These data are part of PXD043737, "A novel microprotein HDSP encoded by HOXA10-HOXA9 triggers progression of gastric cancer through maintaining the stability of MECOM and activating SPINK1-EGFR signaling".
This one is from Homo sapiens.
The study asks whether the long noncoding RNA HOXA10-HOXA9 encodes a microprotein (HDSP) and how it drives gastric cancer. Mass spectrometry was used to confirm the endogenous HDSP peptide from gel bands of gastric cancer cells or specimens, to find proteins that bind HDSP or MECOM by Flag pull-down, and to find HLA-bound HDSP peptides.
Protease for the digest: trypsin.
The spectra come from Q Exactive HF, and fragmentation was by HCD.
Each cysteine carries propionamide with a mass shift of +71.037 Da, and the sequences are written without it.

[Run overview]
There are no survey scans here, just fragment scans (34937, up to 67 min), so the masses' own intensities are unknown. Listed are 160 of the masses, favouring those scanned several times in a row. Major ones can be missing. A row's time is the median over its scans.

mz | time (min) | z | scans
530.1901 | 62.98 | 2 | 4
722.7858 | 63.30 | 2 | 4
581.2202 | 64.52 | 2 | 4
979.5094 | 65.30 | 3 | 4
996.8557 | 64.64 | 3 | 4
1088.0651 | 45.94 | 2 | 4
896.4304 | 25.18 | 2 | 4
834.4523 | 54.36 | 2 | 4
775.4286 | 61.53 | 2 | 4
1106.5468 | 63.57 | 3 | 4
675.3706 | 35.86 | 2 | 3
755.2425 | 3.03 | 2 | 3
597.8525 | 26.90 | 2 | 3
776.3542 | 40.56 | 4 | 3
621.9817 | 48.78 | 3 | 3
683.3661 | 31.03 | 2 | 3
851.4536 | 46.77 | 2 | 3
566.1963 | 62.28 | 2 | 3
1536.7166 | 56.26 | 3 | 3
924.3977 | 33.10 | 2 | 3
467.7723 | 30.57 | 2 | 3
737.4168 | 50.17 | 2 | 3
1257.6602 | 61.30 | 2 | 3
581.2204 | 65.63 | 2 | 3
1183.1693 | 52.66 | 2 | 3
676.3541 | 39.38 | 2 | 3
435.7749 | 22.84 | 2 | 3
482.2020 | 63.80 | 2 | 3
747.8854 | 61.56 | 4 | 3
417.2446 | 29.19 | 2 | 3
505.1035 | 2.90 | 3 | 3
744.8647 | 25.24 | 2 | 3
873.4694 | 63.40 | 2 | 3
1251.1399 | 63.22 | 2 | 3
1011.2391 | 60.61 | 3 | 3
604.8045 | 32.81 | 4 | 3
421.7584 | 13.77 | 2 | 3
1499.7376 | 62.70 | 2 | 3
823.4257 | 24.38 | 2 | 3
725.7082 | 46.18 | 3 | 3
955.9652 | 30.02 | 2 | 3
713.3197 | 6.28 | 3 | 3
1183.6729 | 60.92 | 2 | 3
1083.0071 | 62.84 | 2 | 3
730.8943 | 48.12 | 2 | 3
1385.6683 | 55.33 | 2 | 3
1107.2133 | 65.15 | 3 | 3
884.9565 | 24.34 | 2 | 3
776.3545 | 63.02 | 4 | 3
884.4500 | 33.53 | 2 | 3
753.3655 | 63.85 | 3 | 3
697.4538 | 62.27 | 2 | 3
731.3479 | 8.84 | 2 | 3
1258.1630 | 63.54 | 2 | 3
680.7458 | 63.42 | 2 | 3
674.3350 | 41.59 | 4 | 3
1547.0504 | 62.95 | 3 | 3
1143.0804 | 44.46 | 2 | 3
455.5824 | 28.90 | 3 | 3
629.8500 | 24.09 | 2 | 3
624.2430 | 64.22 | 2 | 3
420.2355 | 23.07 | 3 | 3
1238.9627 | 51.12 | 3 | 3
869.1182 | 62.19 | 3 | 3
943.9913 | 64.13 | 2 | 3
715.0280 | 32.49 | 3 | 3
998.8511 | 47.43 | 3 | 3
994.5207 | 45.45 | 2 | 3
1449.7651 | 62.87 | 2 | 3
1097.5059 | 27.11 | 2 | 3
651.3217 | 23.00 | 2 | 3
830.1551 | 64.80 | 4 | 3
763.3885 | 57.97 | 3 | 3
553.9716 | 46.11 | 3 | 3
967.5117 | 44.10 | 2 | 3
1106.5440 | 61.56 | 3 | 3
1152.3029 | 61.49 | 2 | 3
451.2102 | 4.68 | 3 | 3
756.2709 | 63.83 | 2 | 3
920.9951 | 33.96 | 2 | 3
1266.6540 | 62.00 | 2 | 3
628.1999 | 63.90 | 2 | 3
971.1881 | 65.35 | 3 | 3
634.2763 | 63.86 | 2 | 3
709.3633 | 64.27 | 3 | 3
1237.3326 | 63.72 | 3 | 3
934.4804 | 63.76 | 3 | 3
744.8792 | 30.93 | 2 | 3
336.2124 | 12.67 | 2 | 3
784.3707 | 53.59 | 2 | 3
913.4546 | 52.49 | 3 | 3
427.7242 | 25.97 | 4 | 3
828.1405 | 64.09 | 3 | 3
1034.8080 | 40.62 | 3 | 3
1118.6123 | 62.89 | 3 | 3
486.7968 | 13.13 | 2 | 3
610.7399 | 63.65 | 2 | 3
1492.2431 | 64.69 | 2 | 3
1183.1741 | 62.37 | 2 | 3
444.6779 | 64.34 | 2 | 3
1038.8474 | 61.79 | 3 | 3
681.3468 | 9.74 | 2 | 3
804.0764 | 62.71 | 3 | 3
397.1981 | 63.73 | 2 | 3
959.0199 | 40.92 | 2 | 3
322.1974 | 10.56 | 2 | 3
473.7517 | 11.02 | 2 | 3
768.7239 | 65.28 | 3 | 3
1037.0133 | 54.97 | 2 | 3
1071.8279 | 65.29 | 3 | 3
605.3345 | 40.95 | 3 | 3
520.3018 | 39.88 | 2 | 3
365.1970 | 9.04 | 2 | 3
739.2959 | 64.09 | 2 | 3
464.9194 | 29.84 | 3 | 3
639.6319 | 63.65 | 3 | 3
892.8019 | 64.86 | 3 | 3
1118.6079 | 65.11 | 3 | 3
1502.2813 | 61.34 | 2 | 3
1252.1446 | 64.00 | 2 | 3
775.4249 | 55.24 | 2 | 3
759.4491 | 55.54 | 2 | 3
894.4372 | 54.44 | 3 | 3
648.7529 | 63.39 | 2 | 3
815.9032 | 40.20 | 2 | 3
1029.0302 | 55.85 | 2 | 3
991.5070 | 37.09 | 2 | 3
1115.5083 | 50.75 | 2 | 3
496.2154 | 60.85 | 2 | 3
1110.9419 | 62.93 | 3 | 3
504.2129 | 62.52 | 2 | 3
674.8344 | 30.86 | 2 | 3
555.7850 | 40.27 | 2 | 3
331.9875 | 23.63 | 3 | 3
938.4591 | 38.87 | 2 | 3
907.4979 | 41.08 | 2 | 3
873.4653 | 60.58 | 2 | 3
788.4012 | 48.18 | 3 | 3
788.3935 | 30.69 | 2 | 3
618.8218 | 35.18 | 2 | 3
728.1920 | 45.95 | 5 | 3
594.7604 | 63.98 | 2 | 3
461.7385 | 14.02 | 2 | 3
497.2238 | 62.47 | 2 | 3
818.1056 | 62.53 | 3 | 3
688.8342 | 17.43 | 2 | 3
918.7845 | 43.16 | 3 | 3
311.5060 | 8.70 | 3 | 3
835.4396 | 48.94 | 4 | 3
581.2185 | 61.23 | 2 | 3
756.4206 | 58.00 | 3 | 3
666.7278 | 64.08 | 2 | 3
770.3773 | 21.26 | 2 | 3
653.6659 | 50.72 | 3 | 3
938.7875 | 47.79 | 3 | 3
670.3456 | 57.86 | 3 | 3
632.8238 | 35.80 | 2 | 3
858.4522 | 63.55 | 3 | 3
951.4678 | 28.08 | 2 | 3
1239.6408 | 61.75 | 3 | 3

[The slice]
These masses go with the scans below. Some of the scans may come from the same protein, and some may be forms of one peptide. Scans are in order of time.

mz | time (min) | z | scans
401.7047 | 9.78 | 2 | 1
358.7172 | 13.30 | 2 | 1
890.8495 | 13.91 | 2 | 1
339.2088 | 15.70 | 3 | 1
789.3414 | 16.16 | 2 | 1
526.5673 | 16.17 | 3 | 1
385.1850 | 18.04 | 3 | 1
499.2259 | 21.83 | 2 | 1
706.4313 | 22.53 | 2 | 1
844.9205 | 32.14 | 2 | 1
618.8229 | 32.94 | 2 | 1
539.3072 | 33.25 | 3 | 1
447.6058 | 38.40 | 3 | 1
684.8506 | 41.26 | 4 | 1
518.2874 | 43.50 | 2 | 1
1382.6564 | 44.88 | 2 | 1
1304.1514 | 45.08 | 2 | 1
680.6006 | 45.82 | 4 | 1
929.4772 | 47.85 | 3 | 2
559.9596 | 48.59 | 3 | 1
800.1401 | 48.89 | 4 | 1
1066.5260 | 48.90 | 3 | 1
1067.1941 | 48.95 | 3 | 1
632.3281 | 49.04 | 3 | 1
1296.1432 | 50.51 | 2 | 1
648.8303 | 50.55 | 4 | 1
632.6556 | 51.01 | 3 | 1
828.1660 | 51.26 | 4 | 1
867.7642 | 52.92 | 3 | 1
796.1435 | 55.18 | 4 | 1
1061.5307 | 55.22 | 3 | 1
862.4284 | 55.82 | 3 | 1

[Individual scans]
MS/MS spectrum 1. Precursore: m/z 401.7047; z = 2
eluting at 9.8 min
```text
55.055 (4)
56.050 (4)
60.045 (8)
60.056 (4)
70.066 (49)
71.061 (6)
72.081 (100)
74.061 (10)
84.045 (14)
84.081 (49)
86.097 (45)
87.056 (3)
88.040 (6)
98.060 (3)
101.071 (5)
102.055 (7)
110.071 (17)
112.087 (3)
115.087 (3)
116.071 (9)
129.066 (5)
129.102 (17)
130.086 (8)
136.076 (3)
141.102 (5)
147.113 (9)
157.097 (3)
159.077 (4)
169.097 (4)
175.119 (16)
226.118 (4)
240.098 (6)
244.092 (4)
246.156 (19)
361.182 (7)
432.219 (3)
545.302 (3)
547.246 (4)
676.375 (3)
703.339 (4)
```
Peak labels:
mz,ion
175.119,y1 +R
361.182,y3 +EG
547.246,y5 +AD
703.339,y7 +GV
157.097,b2 +VG
129.102,a2
72.081,V immonium
84.045,E-H2O immonium
88.040,D immonium
102.055,E immonium
112.087,R-NH3 immonium
Likeliest peptide: VGVADEGR
Assignment confidence: almost certain

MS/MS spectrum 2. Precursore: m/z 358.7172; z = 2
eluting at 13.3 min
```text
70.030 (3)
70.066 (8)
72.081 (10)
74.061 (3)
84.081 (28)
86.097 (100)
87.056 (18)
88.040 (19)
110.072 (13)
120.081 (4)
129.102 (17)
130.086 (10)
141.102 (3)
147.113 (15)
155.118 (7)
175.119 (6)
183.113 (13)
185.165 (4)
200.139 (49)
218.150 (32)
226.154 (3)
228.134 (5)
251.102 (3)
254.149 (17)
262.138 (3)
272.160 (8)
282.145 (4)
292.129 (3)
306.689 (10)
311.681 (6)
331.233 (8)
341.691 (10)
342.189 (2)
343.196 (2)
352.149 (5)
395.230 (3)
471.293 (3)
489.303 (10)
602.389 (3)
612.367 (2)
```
Peak labels:
mz,ion
147.113,y1 +K
218.150,y2 +A
331.233,y3 +I
489.303,y5 +GT
602.389,y6 +L
228.134,b2 +NL
129.102,y1-H2O
130.086,y1-NH3
471.293,y5-H2O
87.056,a1
200.139,a2
254.149,LGT-H2O internal
272.160,LGT internal
343.196,GTIA internal
74.061,T immonium
84.081,K-NH3 immonium
86.097,L/I immonium
Likeliest peptide: NLGTIAK
Assignment confidence: highly likely

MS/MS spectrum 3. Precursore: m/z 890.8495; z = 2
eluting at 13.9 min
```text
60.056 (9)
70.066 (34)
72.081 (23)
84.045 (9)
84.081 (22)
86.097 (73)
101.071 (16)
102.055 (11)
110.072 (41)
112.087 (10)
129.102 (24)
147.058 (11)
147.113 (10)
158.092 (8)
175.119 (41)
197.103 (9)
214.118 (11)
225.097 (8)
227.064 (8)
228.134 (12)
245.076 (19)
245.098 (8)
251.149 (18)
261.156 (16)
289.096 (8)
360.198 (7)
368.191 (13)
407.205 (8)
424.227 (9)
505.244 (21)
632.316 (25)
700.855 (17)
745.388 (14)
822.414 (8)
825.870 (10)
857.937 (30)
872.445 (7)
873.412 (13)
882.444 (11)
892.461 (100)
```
Peak labels:
mz,ion
147.113,y1 +K
261.156,y2 +N
505.244,y4 +PM(ox)
245.076,b2 +ED
129.102,y1-H2O
227.064,b2-H2O
102.055,a1
70.066,P immonium
84.045,E-H2O immonium
84.081,K-NH3 immonium
86.097,L/I immonium
101.071,Q immonium
Likeliest peptide: EDLNCQEEEDPM(ox)NK
Assignment confidence: highly likely

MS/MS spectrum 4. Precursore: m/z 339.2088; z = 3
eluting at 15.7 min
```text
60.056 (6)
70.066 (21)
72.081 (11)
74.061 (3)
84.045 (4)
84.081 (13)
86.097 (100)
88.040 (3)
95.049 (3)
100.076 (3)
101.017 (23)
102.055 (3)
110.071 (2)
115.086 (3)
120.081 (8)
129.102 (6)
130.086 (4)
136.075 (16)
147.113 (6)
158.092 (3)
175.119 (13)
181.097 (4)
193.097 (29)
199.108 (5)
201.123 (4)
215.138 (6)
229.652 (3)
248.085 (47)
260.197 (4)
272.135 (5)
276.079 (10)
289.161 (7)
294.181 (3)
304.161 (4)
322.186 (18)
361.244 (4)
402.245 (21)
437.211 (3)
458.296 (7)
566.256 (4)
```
Peak labels: no assignments
Likeliest peptide: unidentified

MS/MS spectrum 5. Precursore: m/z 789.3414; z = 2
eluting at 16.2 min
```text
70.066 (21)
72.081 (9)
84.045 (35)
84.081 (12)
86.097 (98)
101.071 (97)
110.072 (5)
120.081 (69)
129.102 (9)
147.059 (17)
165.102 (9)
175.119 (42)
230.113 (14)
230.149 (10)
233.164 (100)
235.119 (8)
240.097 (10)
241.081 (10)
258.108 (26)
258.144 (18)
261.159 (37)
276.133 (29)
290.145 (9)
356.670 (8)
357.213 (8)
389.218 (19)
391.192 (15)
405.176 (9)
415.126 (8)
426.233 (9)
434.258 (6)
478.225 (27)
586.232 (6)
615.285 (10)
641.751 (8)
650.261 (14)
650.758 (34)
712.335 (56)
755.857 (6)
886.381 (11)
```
Peak labels:
mz,ion
175.119,y1 +R
290.145,y2 +D
391.192,y3 +T
478.225,y4 +S
615.285,y5 +H
712.335,y6 +P
356.670,y6(2+)
886.381,y7 +C
261.159,b2 +LF
389.218,b3 +Q
586.232,y9-H2O(2+)
650.261,y10-H2O(2+)
650.758,y10-NH3(2+)
233.164,a2
230.113,QE-CO internal
235.119,PH internal
240.097,QE-H2O internal
258.108,QE internal
276.133,FQ internal
405.176,FQE internal
70.066,P immonium
84.045,E-H2O immonium
86.097,L/I immonium
101.071,Q immonium
110.072,H immonium
120.081,F immonium
Likeliest peptide: LFQECCPHSTDR
Assignment confidence: almost certain

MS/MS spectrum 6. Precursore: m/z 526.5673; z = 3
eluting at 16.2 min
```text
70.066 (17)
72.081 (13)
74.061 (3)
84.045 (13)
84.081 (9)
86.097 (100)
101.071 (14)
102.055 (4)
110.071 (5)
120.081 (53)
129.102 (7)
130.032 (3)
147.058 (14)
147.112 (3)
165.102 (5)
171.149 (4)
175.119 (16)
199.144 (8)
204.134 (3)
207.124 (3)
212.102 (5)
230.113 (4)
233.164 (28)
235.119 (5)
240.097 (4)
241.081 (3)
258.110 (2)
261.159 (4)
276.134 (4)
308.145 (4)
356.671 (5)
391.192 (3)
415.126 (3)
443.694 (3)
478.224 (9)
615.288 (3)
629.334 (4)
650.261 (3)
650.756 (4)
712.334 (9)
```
Same neutral mass as scan 5, at another charge and at about the same time. Recurring here: that scan's b2, y1, y3, y4, y5, y6 and y6(2+).
Peak labels:
mz,ion
175.119,y1 +R
391.192,y3 +TD
478.224,y4 +S
615.288,y5 +H
308.145,y5(2+)
712.334,y6 +P
356.671,y6(2+)
443.694,y7(2+) +C
261.159,b2 +LF
650.261,y10-H2O(2+)
650.756,y10-NH3(2+)
233.164,a2
207.124,PH-CO internal
230.113,QE-CO internal
235.119,PH internal
240.097,QE-H2O internal
258.110,QE internal
276.134,FQ internal
70.066,P immonium
74.061,T immonium
84.045,E-H2O immonium
86.097,L/I immonium
101.071,Q immonium
102.055,E immonium
110.071,H immonium
120.081,F immonium
Likeliest peptide: LFQECCPHSTDR
Assignment confidence: almost certain

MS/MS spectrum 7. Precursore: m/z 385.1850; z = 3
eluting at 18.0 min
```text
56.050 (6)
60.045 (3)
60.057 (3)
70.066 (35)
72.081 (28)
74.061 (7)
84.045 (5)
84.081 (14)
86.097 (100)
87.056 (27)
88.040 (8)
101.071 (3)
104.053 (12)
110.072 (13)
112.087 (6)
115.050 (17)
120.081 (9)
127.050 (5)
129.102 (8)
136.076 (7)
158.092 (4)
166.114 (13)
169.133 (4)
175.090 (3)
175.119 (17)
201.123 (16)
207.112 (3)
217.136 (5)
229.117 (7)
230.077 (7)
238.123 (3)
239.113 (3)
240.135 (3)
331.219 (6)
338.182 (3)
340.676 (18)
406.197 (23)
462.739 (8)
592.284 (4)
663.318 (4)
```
Peak labels:
mz,ion
175.119,y1 +R
331.219,y2 +R
166.114,y2(2+)
340.676,y5(2+) +AYD
406.197,y6(2+) +M
462.739,y7(2+) +L
115.050,b2 +GG
230.077,b3 +D
158.092,y1-NH3
592.284,y4-NH3
663.318,y5-NH3
87.056,a2
201.123,DL-CO internal
229.117,DL internal
86.097,L/I immonium
88.040,D immonium
104.053,M immonium
112.087,R-NH3 immonium
136.076,Y immonium
Likeliest peptide: GGDLMAYDRR
Assignment confidence: almost certain

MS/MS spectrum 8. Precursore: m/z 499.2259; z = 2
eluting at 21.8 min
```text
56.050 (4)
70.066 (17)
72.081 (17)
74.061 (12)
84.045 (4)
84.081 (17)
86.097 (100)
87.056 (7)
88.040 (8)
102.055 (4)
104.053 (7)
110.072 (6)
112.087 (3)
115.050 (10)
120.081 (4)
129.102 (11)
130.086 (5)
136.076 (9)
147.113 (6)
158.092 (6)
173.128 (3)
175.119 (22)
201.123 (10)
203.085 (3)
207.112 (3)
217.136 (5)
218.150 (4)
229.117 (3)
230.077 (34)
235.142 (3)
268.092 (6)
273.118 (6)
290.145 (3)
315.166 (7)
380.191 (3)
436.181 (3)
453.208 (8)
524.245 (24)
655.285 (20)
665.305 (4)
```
Compared with scan 7, the neutral mass is about 156.10 Da lighter. The peaks in common include scan 7's b2, b3 and y1.
Peak labels:
mz,ion
175.119,y1 +R
290.145,y2 +D
453.208,y3 +Y
524.245,y4 +A
655.285,y5 +M
115.050,b2 +GG
230.077,b3 +D
158.092,y1-NH3
273.118,y2-NH3
436.181,y3-NH3
87.056,a2
201.123,DL-CO internal
203.085,MA internal
229.117,DL internal
86.097,L/I immonium
88.040,D immonium
104.053,M immonium
112.087,R-NH3 immonium
136.076,Y immonium
Likeliest peptide: GGDLMAYDR
Assignment confidence: almost certain

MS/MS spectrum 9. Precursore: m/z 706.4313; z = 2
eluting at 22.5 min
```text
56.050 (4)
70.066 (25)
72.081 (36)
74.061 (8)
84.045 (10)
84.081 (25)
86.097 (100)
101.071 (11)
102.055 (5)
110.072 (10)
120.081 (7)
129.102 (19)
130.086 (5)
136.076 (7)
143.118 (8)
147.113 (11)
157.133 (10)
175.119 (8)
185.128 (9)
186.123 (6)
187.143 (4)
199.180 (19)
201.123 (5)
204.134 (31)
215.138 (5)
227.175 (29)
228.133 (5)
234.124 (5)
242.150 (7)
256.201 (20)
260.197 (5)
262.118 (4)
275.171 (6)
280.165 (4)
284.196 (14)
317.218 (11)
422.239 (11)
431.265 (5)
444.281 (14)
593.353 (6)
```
Peak labels:
mz,ion
147.113,y1 +K
204.134,y2 +G
317.218,y3 +I
593.353,y12(2+)
227.175,b2 +IL
129.102,y1-H2O
130.086,y1-NH3
186.123,y2-H2O
199.180,a2
228.133,GAV internal
242.150,LQ internal
284.196,AVI internal
72.081,V immonium
84.045,Q-NH3 immonium
84.081,K-NH3 immonium
86.097,L/I immonium
101.071,Q immonium
Likeliest peptide: ILLQSKNAGAVIGK
Assignment confidence: highly likely

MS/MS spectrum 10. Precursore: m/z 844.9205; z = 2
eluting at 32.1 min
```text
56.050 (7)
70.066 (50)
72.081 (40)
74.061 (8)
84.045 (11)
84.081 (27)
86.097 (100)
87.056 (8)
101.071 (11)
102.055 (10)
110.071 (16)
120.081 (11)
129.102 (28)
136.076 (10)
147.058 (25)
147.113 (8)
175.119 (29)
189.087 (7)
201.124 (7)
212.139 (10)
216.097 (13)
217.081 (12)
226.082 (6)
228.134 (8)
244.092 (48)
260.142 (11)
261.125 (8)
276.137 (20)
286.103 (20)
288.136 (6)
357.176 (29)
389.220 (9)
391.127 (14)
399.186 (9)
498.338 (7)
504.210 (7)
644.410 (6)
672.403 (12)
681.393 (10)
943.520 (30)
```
Peak labels:
mz,ion
175.119,y1 +R
498.338,y4 +PLI
672.403,y6 +SS
217.081,b2 +SE
391.127,b3 +C
504.210,b4 +L
189.087,a2
70.066,P immonium
84.045,E-H2O immonium
86.097,L/I immonium
87.056,N immonium
102.055,E immonium
Likeliest peptide: SECLNNIGDSSPLIR
Assignment confidence: highly likely

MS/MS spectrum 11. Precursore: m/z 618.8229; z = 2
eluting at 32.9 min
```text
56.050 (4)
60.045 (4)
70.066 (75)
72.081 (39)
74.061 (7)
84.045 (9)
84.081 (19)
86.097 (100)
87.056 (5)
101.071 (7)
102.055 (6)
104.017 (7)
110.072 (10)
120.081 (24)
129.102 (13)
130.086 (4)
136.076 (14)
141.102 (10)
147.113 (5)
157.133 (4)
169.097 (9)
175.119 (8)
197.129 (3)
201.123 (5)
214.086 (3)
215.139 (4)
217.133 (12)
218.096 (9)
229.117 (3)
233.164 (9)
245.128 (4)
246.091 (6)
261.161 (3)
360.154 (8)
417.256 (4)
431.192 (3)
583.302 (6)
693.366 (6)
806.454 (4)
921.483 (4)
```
Peak labels:
mz,ion
147.113,y1 +K
417.256,y3 +NR
693.366,y5 +FE
806.454,y6 +L
921.483,y7 +D
583.302,y9(2+) +PF
169.097,b2 +AP
431.192,b4 +FD
129.102,y1-H2O
130.086,y1-NH3
141.102,a2
201.123,DL-CO internal
217.133,PF-CO internal
229.117,DL internal
233.164,LF-CO internal
245.128,PF internal
261.161,LF internal
360.154,PFD internal
70.066,P immonium
84.045,E-H2O immonium
84.081,K-NH3 immonium
86.097,L/I immonium
87.056,N immonium
102.055,E immonium
120.081,F immonium
Likeliest peptide: APFDLFENRK
Assignment confidence: almost certain

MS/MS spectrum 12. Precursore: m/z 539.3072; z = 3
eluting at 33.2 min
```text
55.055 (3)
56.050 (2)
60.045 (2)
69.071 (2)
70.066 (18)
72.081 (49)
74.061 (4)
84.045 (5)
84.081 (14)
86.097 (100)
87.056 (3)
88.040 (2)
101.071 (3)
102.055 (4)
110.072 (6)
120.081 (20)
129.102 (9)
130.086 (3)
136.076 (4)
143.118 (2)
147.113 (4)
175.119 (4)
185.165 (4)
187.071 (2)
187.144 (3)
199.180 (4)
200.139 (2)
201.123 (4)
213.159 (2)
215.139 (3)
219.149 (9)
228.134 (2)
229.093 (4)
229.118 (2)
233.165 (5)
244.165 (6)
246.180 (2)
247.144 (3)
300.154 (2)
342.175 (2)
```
Peak labels:
mz,ion
147.113,y1 +K
74.061,y1(2+)
187.071,b2 +AD
300.154,b3 +L
129.102,y1-H2O
130.086,y1-NH3
342.175,INN internal
60.045,S immonium
84.081,K-NH3 immonium
86.097,L/I immonium
87.056,N immonium
88.040,D immonium
Likeliest peptide: ADLINNLGTIAKSGTK
Assignment confidence: about even

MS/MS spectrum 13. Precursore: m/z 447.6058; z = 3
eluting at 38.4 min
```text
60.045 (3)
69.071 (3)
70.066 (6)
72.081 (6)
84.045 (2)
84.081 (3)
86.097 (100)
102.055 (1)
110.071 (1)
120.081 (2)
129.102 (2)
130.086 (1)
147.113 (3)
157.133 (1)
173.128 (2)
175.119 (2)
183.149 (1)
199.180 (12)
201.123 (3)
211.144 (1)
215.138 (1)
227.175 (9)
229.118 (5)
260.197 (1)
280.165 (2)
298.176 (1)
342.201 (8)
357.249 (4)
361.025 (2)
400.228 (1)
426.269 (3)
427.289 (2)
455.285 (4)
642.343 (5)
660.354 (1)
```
Peak labels:
mz,ion
147.113,y1 +K
260.197,y2 +I
357.249,y3 +P
660.354,y6 +SES
227.175,b2 +II
455.285,b4 +LD
129.102,y1-H2O
130.086,y1-NH3
426.269,y4-H2O
642.343,y6-H2O
199.180,a2
427.289,a4
173.128,IS-CO internal
183.149,PI-CO internal
201.123,IS internal
211.144,PI internal
229.118,LD internal
280.165,SPI-H2O internal
298.176,SPI internal
342.201,ILD internal
60.045,S immonium
70.066,P immonium
84.045,E-H2O immonium
84.081,K-NH3 immonium
86.097,L/I immonium
102.055,E immonium
Likeliest peptide: IILDLISESPIK
Assignment confidence: almost certain

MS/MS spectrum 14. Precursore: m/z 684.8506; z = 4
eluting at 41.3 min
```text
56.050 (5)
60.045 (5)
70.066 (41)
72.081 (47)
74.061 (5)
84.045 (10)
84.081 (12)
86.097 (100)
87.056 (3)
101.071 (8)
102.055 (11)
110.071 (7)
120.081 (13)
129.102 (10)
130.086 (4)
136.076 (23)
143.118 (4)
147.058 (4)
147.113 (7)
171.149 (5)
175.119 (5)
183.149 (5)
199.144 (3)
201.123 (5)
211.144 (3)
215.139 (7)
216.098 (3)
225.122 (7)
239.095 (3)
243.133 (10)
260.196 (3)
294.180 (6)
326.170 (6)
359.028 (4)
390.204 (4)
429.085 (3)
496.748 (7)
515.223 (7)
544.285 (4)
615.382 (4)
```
Peak labels: no assignments
Likeliest peptide: none found

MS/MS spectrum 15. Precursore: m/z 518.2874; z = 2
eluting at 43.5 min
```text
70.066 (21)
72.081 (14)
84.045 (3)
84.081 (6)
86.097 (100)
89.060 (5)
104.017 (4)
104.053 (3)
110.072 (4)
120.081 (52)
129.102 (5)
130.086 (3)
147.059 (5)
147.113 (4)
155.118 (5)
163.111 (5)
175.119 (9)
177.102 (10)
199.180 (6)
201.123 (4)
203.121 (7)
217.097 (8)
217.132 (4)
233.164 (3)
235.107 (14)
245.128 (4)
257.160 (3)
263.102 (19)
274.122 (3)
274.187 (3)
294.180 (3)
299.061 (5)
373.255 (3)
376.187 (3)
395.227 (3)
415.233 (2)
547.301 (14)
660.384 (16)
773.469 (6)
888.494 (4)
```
Peak labels:
mz,ion
175.119,y1 +R
274.187,y2 +V
373.255,y3 +V
547.301,y4 +C
660.384,y5 +L
773.469,y6 +I
888.494,y7 +D
263.102,b2 +FD
376.187,b3 +I
257.160,y2-NH3
235.107,a2
274.122,CV internal
72.081,V immonium
86.097,L/I immonium
120.081,F immonium
Likeliest peptide: FDILCVVR
Assignment confidence: almost certain

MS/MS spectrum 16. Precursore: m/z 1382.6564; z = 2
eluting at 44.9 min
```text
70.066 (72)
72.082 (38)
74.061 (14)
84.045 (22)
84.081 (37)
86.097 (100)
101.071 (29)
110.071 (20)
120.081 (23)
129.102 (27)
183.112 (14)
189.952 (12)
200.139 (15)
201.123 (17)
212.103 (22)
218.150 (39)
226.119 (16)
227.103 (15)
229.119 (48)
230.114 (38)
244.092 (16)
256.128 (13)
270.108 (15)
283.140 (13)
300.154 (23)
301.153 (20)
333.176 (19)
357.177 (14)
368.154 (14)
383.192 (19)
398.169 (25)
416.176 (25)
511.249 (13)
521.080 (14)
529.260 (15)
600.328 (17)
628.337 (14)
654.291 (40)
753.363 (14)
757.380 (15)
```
Peak labels:
mz,ion
218.150,y2 +AK
333.176,y3 +D
654.291,y5 +CF
753.363,y6 +V
229.119,b2 +ID
300.154,b3 +A
529.260,b5 +TQ
628.337,b6 +V
757.380,b7 +E
129.102,y1-H2O
200.139,y2-H2O
383.192,b4-H2O
511.249,b5-H2O
201.123,a2
212.103,NP internal
227.103,PE internal
230.114,TQ internal
283.140,ATQ-H2O internal
301.153,ATQ internal
357.177,QVE internal
416.176,DATQ internal
70.066,P immonium
72.082,V immonium
74.061,T immonium
84.045,E-H2O immonium
84.081,K-NH3 immonium
86.097,L/I immonium
101.071,Q immonium
120.081,F immonium
Likeliest peptide: IDATQVEVNPFGETPEGQVVCFDAK
Assignment confidence: highly likely

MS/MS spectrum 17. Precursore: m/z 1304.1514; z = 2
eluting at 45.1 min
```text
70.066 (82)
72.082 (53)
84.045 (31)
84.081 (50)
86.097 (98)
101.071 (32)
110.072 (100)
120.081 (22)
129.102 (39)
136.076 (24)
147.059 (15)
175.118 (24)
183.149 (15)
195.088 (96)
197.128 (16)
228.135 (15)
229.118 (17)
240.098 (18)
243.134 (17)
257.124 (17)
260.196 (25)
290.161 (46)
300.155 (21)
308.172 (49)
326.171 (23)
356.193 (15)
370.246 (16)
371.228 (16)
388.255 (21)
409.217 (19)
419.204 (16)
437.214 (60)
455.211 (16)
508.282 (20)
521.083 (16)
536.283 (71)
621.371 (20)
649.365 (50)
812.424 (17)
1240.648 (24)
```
Peak labels:
mz,ion
260.196,y2 +LK
388.255,y3 +Q
195.088,b2 +HG
308.172,b3 +L
437.214,b4 +E
536.283,b5 +V
649.365,b6 +I
812.424,b7 +Y
129.102,y1-H2O
370.246,y3-H2O
371.228,y3-NH3
290.161,b3-H2O
419.204,b4-H2O
409.217,a4
621.371,a6
228.135,VQ internal
229.118,EV internal
243.134,LE internal
257.124,QQ internal
300.155,GLE internal
326.171,PID internal
356.193,VQQ internal
455.211,EPID internal
70.066,P immonium
72.082,V immonium
84.045,E-H2O immonium
84.081,K-NH3 immonium
86.097,L/I immonium
101.071,Q immonium
110.072,H immonium
136.076,Y immonium
Likeliest peptide: HGLEVIYM(ox)IEPIDEYCVQQLK
Assignment confidence: highly likely

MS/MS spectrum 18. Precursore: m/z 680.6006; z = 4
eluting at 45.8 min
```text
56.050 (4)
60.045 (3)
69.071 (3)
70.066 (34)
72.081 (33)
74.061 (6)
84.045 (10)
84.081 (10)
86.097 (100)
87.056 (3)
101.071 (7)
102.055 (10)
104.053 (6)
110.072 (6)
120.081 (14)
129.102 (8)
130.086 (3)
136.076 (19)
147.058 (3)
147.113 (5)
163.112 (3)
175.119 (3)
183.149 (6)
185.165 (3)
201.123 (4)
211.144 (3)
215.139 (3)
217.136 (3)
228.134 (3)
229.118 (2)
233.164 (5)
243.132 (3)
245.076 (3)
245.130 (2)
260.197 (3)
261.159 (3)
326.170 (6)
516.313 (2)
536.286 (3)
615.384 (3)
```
Peak labels:
mz,ion
147.113,y1 +K
74.061,y1(2+)
260.197,y2 +L
516.313,y4 +QQ
615.384,y5 +V
536.286,b9(2+)
129.102,y1-H2O
130.086,y1-NH3
183.149,PI-CO internal
201.123,EV-CO internal
211.144,PI internal
215.139,LE-CO internal
217.136,MI-CO internal
228.134,VQ internal
229.118,EV internal
243.132,LE internal
245.076,DE internal
245.130,MI internal
326.170,PID internal
70.066,P immonium
72.081,V immonium
84.045,E-H2O immonium
84.081,K-NH3 immonium
86.097,L/I immonium
101.071,Q immonium
102.055,E immonium
104.053,M immonium
110.072,H immonium
136.076,Y immonium
Likeliest peptide: KHGLEVIYMIEPIDEYCVQQLK
Assignment confidence: about even

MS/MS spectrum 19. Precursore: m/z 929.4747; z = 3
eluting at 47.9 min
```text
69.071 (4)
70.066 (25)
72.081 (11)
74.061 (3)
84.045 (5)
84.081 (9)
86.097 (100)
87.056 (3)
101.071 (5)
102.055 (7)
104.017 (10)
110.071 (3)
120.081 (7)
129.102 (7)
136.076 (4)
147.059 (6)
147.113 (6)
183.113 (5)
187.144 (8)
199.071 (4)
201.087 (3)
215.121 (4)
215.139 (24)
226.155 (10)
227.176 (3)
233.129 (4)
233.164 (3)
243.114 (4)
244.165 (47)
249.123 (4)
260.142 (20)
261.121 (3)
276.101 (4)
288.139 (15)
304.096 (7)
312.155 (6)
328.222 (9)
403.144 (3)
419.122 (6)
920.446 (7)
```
Peak labels:
mz,ion
147.113,y1 +K
74.061,y1(2+)
244.165,y2 +P
288.139,b2 +IC
129.102,y1-H2O
226.155,y2-H2O
260.142,a2
201.087,AE internal
227.176,IL internal
276.101,CE-CO internal
304.096,CE internal
403.144,EDSA internal
419.122,CED internal
70.066,P immonium
72.081,V immonium
84.045,E-H2O immonium
84.081,K-NH3 immonium
86.097,L/I immonium
87.056,N immonium
102.055,E immonium
Likeliest peptide: ICEDSAEILDSDVLDRPLNIM(ox)IPK
Assignment confidence: about even

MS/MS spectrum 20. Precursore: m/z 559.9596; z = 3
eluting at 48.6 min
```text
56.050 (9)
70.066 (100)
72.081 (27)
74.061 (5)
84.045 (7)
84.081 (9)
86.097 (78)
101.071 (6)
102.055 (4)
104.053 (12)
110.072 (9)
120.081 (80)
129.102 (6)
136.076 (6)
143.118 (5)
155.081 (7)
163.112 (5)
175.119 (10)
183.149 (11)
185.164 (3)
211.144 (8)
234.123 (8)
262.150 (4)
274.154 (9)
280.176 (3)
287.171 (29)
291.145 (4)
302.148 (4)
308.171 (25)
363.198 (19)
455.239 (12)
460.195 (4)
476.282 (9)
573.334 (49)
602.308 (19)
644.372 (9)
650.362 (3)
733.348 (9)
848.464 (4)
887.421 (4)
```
Peak labels:
mz,ion
175.119,y1 +R
262.150,y2 +S
363.198,y3 +T
573.334,y5 +IP
287.171,y5(2+)
644.372,y6 +A
102.055,a1
183.149,IP-CO internal
211.144,IP internal
70.066,P immonium
74.061,T immonium
84.045,E-H2O immonium
84.081,K-NH3 immonium
86.097,L/I immonium
104.053,M immonium
Likeliest peptide: ELSSMKICAAIPTSR
Assignment confidence: more likely than not
Could also be: ELSSMKICAAPITSR - less likely
Two adjacent residues could be the other way round.

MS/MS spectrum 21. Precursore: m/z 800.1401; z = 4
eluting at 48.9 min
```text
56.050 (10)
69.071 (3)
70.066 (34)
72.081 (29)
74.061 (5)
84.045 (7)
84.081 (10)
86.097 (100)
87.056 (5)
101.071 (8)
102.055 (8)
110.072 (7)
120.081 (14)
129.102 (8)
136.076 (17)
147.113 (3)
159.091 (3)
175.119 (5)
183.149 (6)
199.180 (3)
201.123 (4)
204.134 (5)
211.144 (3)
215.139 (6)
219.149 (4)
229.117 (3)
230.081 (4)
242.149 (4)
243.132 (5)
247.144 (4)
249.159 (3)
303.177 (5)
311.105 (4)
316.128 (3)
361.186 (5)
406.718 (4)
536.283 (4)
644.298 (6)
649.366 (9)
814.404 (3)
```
Peak labels:
mz,ion
147.113,y1 +K
74.061,y1(2+)
204.134,y2 +G
536.283,b5
649.366,b6 +I
406.718,b7(2+) +Y
129.102,y1-H2O
183.149,PI-CO internal
201.123,EV-CO internal
211.144,PI internal
215.139,LE-CO internal
229.117,EV internal
242.149,QL internal
243.132,LE internal
311.105,YM(ox) internal
70.066,P immonium
72.081,V immonium
84.045,E-H2O immonium
84.081,K-NH3 immonium
86.097,L/I immonium
101.071,Q immonium
102.055,E immonium
110.072,H immonium
120.081,F immonium
136.076,Y immonium
Likeliest peptide: HGLEVIYM(ox)IEPIDEYCVQQLKEFEGK
Assignment confidence: about even

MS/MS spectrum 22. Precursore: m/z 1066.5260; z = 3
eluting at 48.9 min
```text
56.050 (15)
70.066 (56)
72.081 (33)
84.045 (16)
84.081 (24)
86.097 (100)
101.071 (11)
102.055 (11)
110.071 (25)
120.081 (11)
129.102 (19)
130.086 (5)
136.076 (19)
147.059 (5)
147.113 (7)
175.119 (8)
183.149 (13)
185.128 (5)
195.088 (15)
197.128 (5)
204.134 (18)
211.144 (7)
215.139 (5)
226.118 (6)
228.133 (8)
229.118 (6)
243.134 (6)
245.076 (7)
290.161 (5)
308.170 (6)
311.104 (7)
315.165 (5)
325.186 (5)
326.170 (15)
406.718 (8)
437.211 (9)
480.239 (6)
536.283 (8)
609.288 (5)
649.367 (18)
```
Compared with scan 17, this peptide measures about 590.27 Da heavier. The peaks in common include that scan's b2, b3, b4, b5 and b6.
Peak labels:
mz,ion
147.113,y1 +K
204.134,y2 +G
480.239,y4 +FE
609.288,y5 +E
195.088,b2 +HG
308.170,b3 +L
437.211,b4 +E
536.283,b5 +V
649.367,b6 +I
325.186,b6(2+)
406.718,b7(2+) +Y
129.102,y1-H2O
130.086,y1-NH3
315.165,y3-H2O
290.161,b3-H2O
183.149,PI-CO internal
211.144,PI internal
215.139,LE-CO internal
228.133,VQ internal
229.118,EV internal
243.134,LE internal
245.076,DE internal
311.104,YM(ox) internal
326.170,PID internal
70.066,P immonium
72.081,V immonium
84.045,E-H2O immonium
84.081,K-NH3 immonium
86.097,L/I immonium
101.071,Q immonium
102.055,E immonium
110.071,H immonium
120.081,F immonium
136.076,Y immonium
Likeliest peptide: HGLEVIYM(ox)IEPIDEYCVQQLKEFEGK
Assignment confidence: highly likely

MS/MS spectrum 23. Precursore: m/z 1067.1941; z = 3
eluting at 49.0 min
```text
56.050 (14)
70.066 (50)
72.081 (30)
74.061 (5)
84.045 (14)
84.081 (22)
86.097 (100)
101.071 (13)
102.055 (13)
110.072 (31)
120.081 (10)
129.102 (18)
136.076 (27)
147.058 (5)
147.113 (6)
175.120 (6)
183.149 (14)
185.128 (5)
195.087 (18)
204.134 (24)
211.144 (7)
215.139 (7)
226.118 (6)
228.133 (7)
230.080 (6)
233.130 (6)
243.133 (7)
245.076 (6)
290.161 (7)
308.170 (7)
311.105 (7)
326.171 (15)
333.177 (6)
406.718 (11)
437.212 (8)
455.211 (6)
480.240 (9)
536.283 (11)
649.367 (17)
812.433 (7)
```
Peak labels:
mz,ion
147.113,y1 +K
74.061,y1(2+)
204.134,y2 +G
333.177,y3 +E
195.087,b2 +HG
308.170,b3 +L
437.212,b4 +E
536.283,b5 +V
649.367,b6 +I
812.433,b7 +Y
406.718,b7(2+)
129.102,y1-H2O
290.161,b3-H2O
183.149,PI-CO internal
211.144,PI internal
215.139,LE-CO internal
228.133,VQ internal
243.133,LE internal
245.076,DE internal
311.105,YM(ox) internal
326.171,PID internal
455.211,EPID internal
70.066,P immonium
72.081,V immonium
84.045,E-H2O immonium
84.081,K-NH3 immonium
86.097,L/I immonium
101.071,Q immonium
102.055,E immonium
110.072,H immonium
120.081,F immonium
136.076,Y immonium
Likeliest peptide: HGLEVIYM(ox)IEPIDEYCVQQLKEFEGK via the M+2 peak
Assignment confidence: highly likely

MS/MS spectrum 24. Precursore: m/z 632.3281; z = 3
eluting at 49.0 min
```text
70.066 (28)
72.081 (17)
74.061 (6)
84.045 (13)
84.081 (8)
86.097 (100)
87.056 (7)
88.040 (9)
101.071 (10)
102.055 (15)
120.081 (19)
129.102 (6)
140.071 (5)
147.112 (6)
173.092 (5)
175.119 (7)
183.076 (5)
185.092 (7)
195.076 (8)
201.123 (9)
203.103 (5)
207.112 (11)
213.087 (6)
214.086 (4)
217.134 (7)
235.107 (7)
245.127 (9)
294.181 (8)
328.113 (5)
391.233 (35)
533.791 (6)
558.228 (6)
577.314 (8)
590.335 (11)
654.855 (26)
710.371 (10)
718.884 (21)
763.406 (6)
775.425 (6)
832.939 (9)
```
Peak labels:
mz,ion
175.119,y1 +R
763.406,y7
533.791,y9(2+) +FR
590.335,y10(2+) +L
654.855,y11(2+) +E
718.884,y12(2+) +Q
775.425,y13(2+) +L
832.939,y14(2+) +D
245.127,y2-NH3
710.371,y12-NH3(2+)
213.087,b2-H2O
328.113,b3-H2O
102.055,a1
203.103,a2
201.123,SI internal
70.066,P immonium
74.061,T immonium
84.045,E-H2O immonium
86.097,L/I immonium
88.040,D immonium
101.071,Q immonium
120.081,F immonium
Likeliest peptide: ETDLQELFRPFGSISR
Assignment confidence: almost certain

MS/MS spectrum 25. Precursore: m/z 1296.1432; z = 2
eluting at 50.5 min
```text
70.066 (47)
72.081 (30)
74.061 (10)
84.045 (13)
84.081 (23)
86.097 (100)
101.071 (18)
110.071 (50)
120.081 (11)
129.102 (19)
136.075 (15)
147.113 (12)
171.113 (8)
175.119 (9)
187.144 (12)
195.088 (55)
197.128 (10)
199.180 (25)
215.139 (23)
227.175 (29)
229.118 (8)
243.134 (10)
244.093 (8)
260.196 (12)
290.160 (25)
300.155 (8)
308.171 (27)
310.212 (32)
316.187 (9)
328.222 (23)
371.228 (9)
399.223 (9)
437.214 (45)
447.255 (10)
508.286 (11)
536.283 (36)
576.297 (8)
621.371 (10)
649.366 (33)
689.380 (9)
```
Compared with scan 17, this peptide measures about 16.02 Da lighter. Shared peaks include scan 17's b2, b3, b4, b5, b6 and y2.
Peak labels:
mz,ion
147.113,y1 +K
260.196,y2 +L
195.088,b2 +HG
308.171,b3 +L
437.214,b4 +E
536.283,b5 +V
649.366,b6 +I
129.102,y1-H2O
371.228,y3-NH3
290.160,b3-H2O
508.286,a5
621.371,a6
171.113,GL internal
215.139,LE-CO internal
229.118,EV internal
243.134,LE internal
300.155,GLE internal
399.223,GLEV internal
70.066,P immonium
72.081,V immonium
84.045,E-H2O immonium
84.081,K-NH3 immonium
86.097,L/I immonium
101.071,Q immonium
110.071,H immonium
136.075,Y immonium
Likeliest peptide: HGLEVIYMIEPIDEYCVQQLK
Assignment confidence: highly likely

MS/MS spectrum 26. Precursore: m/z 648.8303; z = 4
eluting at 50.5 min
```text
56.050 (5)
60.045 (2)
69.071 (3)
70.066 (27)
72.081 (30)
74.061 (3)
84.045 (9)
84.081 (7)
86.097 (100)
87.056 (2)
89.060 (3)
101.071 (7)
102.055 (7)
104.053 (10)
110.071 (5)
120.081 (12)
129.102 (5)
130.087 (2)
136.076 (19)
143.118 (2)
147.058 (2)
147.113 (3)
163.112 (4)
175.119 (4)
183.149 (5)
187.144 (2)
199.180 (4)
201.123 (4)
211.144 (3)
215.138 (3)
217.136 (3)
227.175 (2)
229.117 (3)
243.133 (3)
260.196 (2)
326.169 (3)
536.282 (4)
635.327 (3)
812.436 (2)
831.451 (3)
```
Peak labels:
mz,ion
147.113,y1 +K
74.061,y1(2+)
260.196,y2 +L
536.282,b5
812.436,b7 +IY
129.102,y1-H2O
130.087,y1-NH3
183.149,PI-CO internal
201.123,EV-CO internal
211.144,PI internal
215.138,LE-CO internal
229.117,EV internal
243.133,LE internal
326.169,PID internal
70.066,P immonium
72.081,V immonium
84.045,E-H2O immonium
84.081,K-NH3 immonium
86.097,L/I immonium
101.071,Q immonium
102.055,E immonium
104.053,M immonium
110.071,H immonium
136.076,Y immonium
Likeliest peptide: HGLEVIYMIEPIDEYCVQQLK via the M+1 peak
Assignment confidence: about even

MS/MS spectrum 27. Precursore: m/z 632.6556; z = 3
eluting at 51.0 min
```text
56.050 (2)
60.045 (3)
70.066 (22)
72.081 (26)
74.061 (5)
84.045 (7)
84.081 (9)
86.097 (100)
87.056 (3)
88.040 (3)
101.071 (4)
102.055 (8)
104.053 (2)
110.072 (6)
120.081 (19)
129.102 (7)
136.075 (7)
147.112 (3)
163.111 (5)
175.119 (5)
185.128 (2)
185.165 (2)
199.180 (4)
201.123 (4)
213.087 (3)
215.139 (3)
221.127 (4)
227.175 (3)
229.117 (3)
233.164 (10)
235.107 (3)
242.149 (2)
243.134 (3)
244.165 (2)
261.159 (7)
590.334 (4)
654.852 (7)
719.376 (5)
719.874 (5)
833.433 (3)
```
Relative to scan 24, the neutral mass is about 0.98 Da heavier. Recurring here: scan 24's y1, y10(2+) and y11(2+). Shifted by that mass, divided by the ion's charge: that scan's y12(2+) to 719.376, y14(2+) to 833.433.
Peak labels:
mz,ion
175.119,y1 +R
590.334,y10(2+)
654.852,y11(2+) +E
719.376,y12(2+) +Q(deam)
833.433,y14(2+) +DL
213.087,b2-H2O
102.055,a1
201.123,SI internal
215.139,LQ(deam)-CO internal
229.117,DL internal
233.164,LF-CO internal
243.134,LQ(deam) internal
261.159,LF internal
60.045,S immonium
70.066,P immonium
74.061,T immonium
84.045,E-H2O immonium
86.097,L/I immonium
88.040,D immonium
120.081,F immonium
719.874,y12(2+) 13C
Likeliest peptide: ETDLQ(deam)ELFRPFGSISR
Assignment confidence: more likely than not

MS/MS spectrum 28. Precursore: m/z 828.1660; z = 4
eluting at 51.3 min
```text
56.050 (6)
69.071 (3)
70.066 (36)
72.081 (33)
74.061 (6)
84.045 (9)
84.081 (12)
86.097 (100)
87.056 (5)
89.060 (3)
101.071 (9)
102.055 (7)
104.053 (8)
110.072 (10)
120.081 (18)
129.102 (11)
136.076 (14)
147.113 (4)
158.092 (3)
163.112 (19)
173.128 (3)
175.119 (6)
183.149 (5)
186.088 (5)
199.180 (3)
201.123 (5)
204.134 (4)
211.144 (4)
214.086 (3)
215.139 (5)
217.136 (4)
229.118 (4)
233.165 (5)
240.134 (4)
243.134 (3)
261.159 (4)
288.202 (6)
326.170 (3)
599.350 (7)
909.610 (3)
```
Peak labels:
mz,ion
147.113,y1 +K
74.061,y1(2+)
204.134,y2 +G
129.102,y1-H2O
183.149,PI-CO internal
201.123,EV-CO internal
211.144,PI internal
215.139,LE-CO internal
229.118,EV internal
243.134,LE internal
326.170,PID internal
70.066,P immonium
72.081,V immonium
84.045,E-H2O immonium
84.081,K-NH3 immonium
86.097,L/I immonium
101.071,Q immonium
102.055,E immonium
104.053,M immonium
110.072,H immonium
120.081,F immonium
136.076,Y immonium
Likeliest peptide: KHGLEVIYMIEPIDEYCVQQLKEFEGK
Assignment confidence: about even

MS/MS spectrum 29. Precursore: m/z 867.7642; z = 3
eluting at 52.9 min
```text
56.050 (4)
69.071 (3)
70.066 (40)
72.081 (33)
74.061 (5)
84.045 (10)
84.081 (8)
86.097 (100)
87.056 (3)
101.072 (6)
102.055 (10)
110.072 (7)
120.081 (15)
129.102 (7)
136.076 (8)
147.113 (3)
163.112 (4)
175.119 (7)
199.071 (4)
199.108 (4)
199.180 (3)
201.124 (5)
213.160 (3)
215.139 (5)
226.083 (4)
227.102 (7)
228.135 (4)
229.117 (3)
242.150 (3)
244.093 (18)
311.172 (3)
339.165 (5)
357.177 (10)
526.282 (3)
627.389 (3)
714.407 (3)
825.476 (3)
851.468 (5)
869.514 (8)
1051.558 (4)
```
Peak labels:
mz,ion
175.119,y1 +R
825.476,y6
1051.558,y8 +PE
526.282,y8(2+)
120.081,b2-NH3(2+)
199.108,PE-CO internal
227.102,PE internal
228.135,LN internal
70.066,P immonium
72.081,V immonium
84.045,E-H2O immonium
86.097,L/I immonium
87.056,N immonium
102.055,E immonium
136.076,Y immonium
Likeliest peptide: RVFIM(ox)DNCEELIPEYLNFIR
Assignment confidence: about even

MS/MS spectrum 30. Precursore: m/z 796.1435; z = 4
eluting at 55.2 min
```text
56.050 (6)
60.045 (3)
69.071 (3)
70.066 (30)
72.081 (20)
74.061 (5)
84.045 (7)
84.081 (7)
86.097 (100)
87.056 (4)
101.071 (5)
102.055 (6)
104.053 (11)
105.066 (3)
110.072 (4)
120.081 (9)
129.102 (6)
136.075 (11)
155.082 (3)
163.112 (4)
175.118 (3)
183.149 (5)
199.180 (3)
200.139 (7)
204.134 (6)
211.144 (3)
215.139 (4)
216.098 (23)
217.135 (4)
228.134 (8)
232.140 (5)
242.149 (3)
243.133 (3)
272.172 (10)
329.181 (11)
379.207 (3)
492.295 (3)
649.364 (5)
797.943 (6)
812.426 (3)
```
Peak labels:
mz,ion
74.061,y1(2+) +K
204.134,y2 +G
649.364,b6
812.426,b7 +Y
129.102,y1-H2O
183.149,PI-CO internal
200.139,VQ-CO internal
211.144,PI internal
215.139,LE-CO internal
228.134,VQ internal
242.149,QL internal
243.133,LE internal
70.066,P immonium
72.081,V immonium
84.045,E-H2O immonium
84.081,K-NH3 immonium
86.097,L/I immonium
101.071,Q immonium
102.055,E immonium
104.053,M immonium
110.072,H immonium
120.081,F immonium
136.075,Y immonium
Likeliest peptide: HGLEVIYMIEPIDEYCVQQLKEFEGK
Assignment confidence: about even

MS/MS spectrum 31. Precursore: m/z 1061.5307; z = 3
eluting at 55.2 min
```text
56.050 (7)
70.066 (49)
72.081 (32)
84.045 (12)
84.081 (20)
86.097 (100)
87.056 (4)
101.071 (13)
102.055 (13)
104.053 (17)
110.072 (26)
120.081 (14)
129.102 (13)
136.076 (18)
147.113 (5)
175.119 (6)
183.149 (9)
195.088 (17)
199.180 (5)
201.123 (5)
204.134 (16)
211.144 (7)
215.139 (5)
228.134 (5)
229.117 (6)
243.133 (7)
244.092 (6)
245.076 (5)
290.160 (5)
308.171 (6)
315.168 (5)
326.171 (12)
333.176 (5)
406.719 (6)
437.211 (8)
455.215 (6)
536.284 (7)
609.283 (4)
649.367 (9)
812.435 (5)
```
Peak labels:
mz,ion
147.113,y1 +K
204.134,y2 +G
333.176,y3 +E
609.283,y5 +EF
195.088,b2 +HG
308.171,b3 +L
437.211,b4 +E
536.284,b5 +V
649.367,b6 +I
812.435,b7 +Y
406.719,b7(2+)
129.102,y1-H2O
315.168,y3-H2O
290.160,b3-H2O
183.149,PI-CO internal
201.123,EV-CO internal
211.144,PI internal
215.139,LE-CO internal
228.134,VQ internal
229.117,EV internal
243.133,LE internal
245.076,DE internal
326.171,PID internal
455.215,EPID internal
70.066,P immonium
72.081,V immonium
84.045,E-H2O immonium
84.081,K-NH3 immonium
86.097,L/I immonium
101.071,Q immonium
102.055,E immonium
104.053,M immonium
110.072,H immonium
120.081,F immonium
136.076,Y immonium
Likeliest peptide: HGLEVIYMIEPIDEYCVQQLKEFEGK via the M+1 peak
Assignment confidence: highly likely

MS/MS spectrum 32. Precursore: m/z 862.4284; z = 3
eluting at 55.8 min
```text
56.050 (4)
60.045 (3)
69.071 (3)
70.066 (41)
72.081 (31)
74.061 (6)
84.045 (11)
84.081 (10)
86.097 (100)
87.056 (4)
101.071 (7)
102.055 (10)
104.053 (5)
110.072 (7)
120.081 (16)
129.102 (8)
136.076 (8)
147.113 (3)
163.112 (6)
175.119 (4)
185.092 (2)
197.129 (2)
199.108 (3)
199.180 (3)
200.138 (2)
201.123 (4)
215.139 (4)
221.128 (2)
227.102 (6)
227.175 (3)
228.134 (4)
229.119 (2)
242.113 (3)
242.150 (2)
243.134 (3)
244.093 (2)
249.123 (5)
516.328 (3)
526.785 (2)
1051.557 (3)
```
Peak labels:
mz,ion
175.119,y1 +R
1051.557,y8
516.328,b4
120.081,b2-NH3(2+)
199.108,PE-CO internal
199.180,LI-CO internal
200.138,LN-CO internal
215.139,EL-CO internal
227.102,PE internal
227.175,LI internal
228.134,LN internal
243.134,EL internal
70.066,P immonium
72.081,V immonium
84.045,E-H2O immonium
86.097,L/I immonium
87.056,N immonium
102.055,E immonium
104.053,M immonium
136.076,Y immonium
Likeliest peptide: RVFIMDNCEELIPEYLNFIR
Assignment confidence: about even

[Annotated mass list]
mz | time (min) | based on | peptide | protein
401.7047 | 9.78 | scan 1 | VGVADEGR | AARS2
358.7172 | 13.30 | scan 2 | NLGTIAK | HSP90AA1 (or a close relative)
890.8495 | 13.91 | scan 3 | EDLNCQEEEDPM(ox)NK | EIF3G
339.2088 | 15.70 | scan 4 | no label | -
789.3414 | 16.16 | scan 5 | LFQECCPHSTDR | HNRNPK
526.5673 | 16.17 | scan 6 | LFQECCPHSTDR | HNRNPK
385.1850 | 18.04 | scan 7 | GGDLMAYDRR | HNRNPK
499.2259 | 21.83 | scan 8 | GGDLMAYDR | HNRNPK
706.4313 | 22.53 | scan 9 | ILLQSKNAGAVIGK | HNRNPK
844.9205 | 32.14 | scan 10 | SECLNNIGDSSPLIR | TNPO1
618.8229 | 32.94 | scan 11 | APFDLFENRK | HSP90AA1
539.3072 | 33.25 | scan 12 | ADLINNLGTIAKSGTK (uncertain) | HSP90AA1 (or a close relative), if the peptide is right
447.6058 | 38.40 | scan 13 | IILDLISESPIK | HNRNPK
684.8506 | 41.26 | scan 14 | no label | -
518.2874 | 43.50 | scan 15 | FDILCVVR | MCM2
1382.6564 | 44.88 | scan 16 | IDATQVEVNPFGETPEGQVVCFDAK | SUCLG2
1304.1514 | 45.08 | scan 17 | HGLEVIYM(ox)IEPIDEYCVQQLK | HSP90AA1
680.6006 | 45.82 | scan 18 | KHGLEVIYMIEPIDEYCVQQLK (uncertain) | HSP90AA1, if the peptide is right
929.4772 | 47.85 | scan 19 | ICEDSAEILDSDVLDRPLNIM(ox)IPK (uncertain) | TNPO1, if the peptide is right
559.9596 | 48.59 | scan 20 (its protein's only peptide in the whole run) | ELSSMKICAAIPTSR (uncertain) | LINC01551, if the peptide is right (rests on one peptide)
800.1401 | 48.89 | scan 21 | HGLEVIYM(ox)IEPIDEYCVQQLKEFEGK (uncertain) | HSP90AA1, if the peptide is right
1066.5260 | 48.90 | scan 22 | HGLEVIYM(ox)IEPIDEYCVQQLKEFEGK | HSP90AA1
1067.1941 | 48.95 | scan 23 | HGLEVIYM(ox)IEPIDEYCVQQLKEFEGK via the M+2 peak | HSP90AA1
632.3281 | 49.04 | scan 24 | ETDLQELFRPFGSISR | EIF3G
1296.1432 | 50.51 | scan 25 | HGLEVIYMIEPIDEYCVQQLK | HSP90AA1
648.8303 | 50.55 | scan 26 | HGLEVIYMIEPIDEYCVQQLK via the M+1 peak (only a guess) | HSP90AA1, if the peptide is right
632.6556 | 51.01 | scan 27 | ETDLQ(deam)ELFRPFGSISR (uncertain) | EIF3G, if the peptide is right
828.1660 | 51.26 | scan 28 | KHGLEVIYMIEPIDEYCVQQLKEFEGK (uncertain) | HSP90AA1, if the peptide is right
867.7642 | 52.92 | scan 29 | RVFIM(ox)DNCEELIPEYLNFIR (uncertain) | HSP90AA1, if the peptide is right
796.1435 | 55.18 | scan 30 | HGLEVIYMIEPIDEYCVQQLKEFEGK (uncertain) | HSP90AA1, if the peptide is right
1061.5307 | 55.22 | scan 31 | HGLEVIYMIEPIDEYCVQQLKEFEGK via the M+1 peak | HSP90AA1
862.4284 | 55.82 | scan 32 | RVFIMDNCEELIPEYLNFIR (uncertain) | HSP90AA1, if the peptide is right

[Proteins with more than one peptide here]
- Scans 2, 11, 17, 22, 23, 25 and 31: 4 peptides of Heat shock protein HSP 90-alpha (HSP90AA1, P07900). These scans cover residues 106-112, 347-356 and 514-539 of its 732 residues. 1 of the peptides could also come from a close relative. Scans 12, 18, 21, 26, 28, 29, 30 and 32 may belong here too.
- Scans 3 and 24: 2 peptides of Eukaryotic translation initiation factor 3 subunit G (EIF3G, O75821). These scans cover residues 135-148 and 252-267 of its 320 residues. Scan 27 may belong here too.
- Scans 5, 6, 7, 8, 9 and 13: 5 peptides of Heterogeneous nuclear ribonucleoprotein K (HNRNPK, P61978). These scans cover residues 47-60, 180-191, 208-219 and 317-326 of its 463 residues.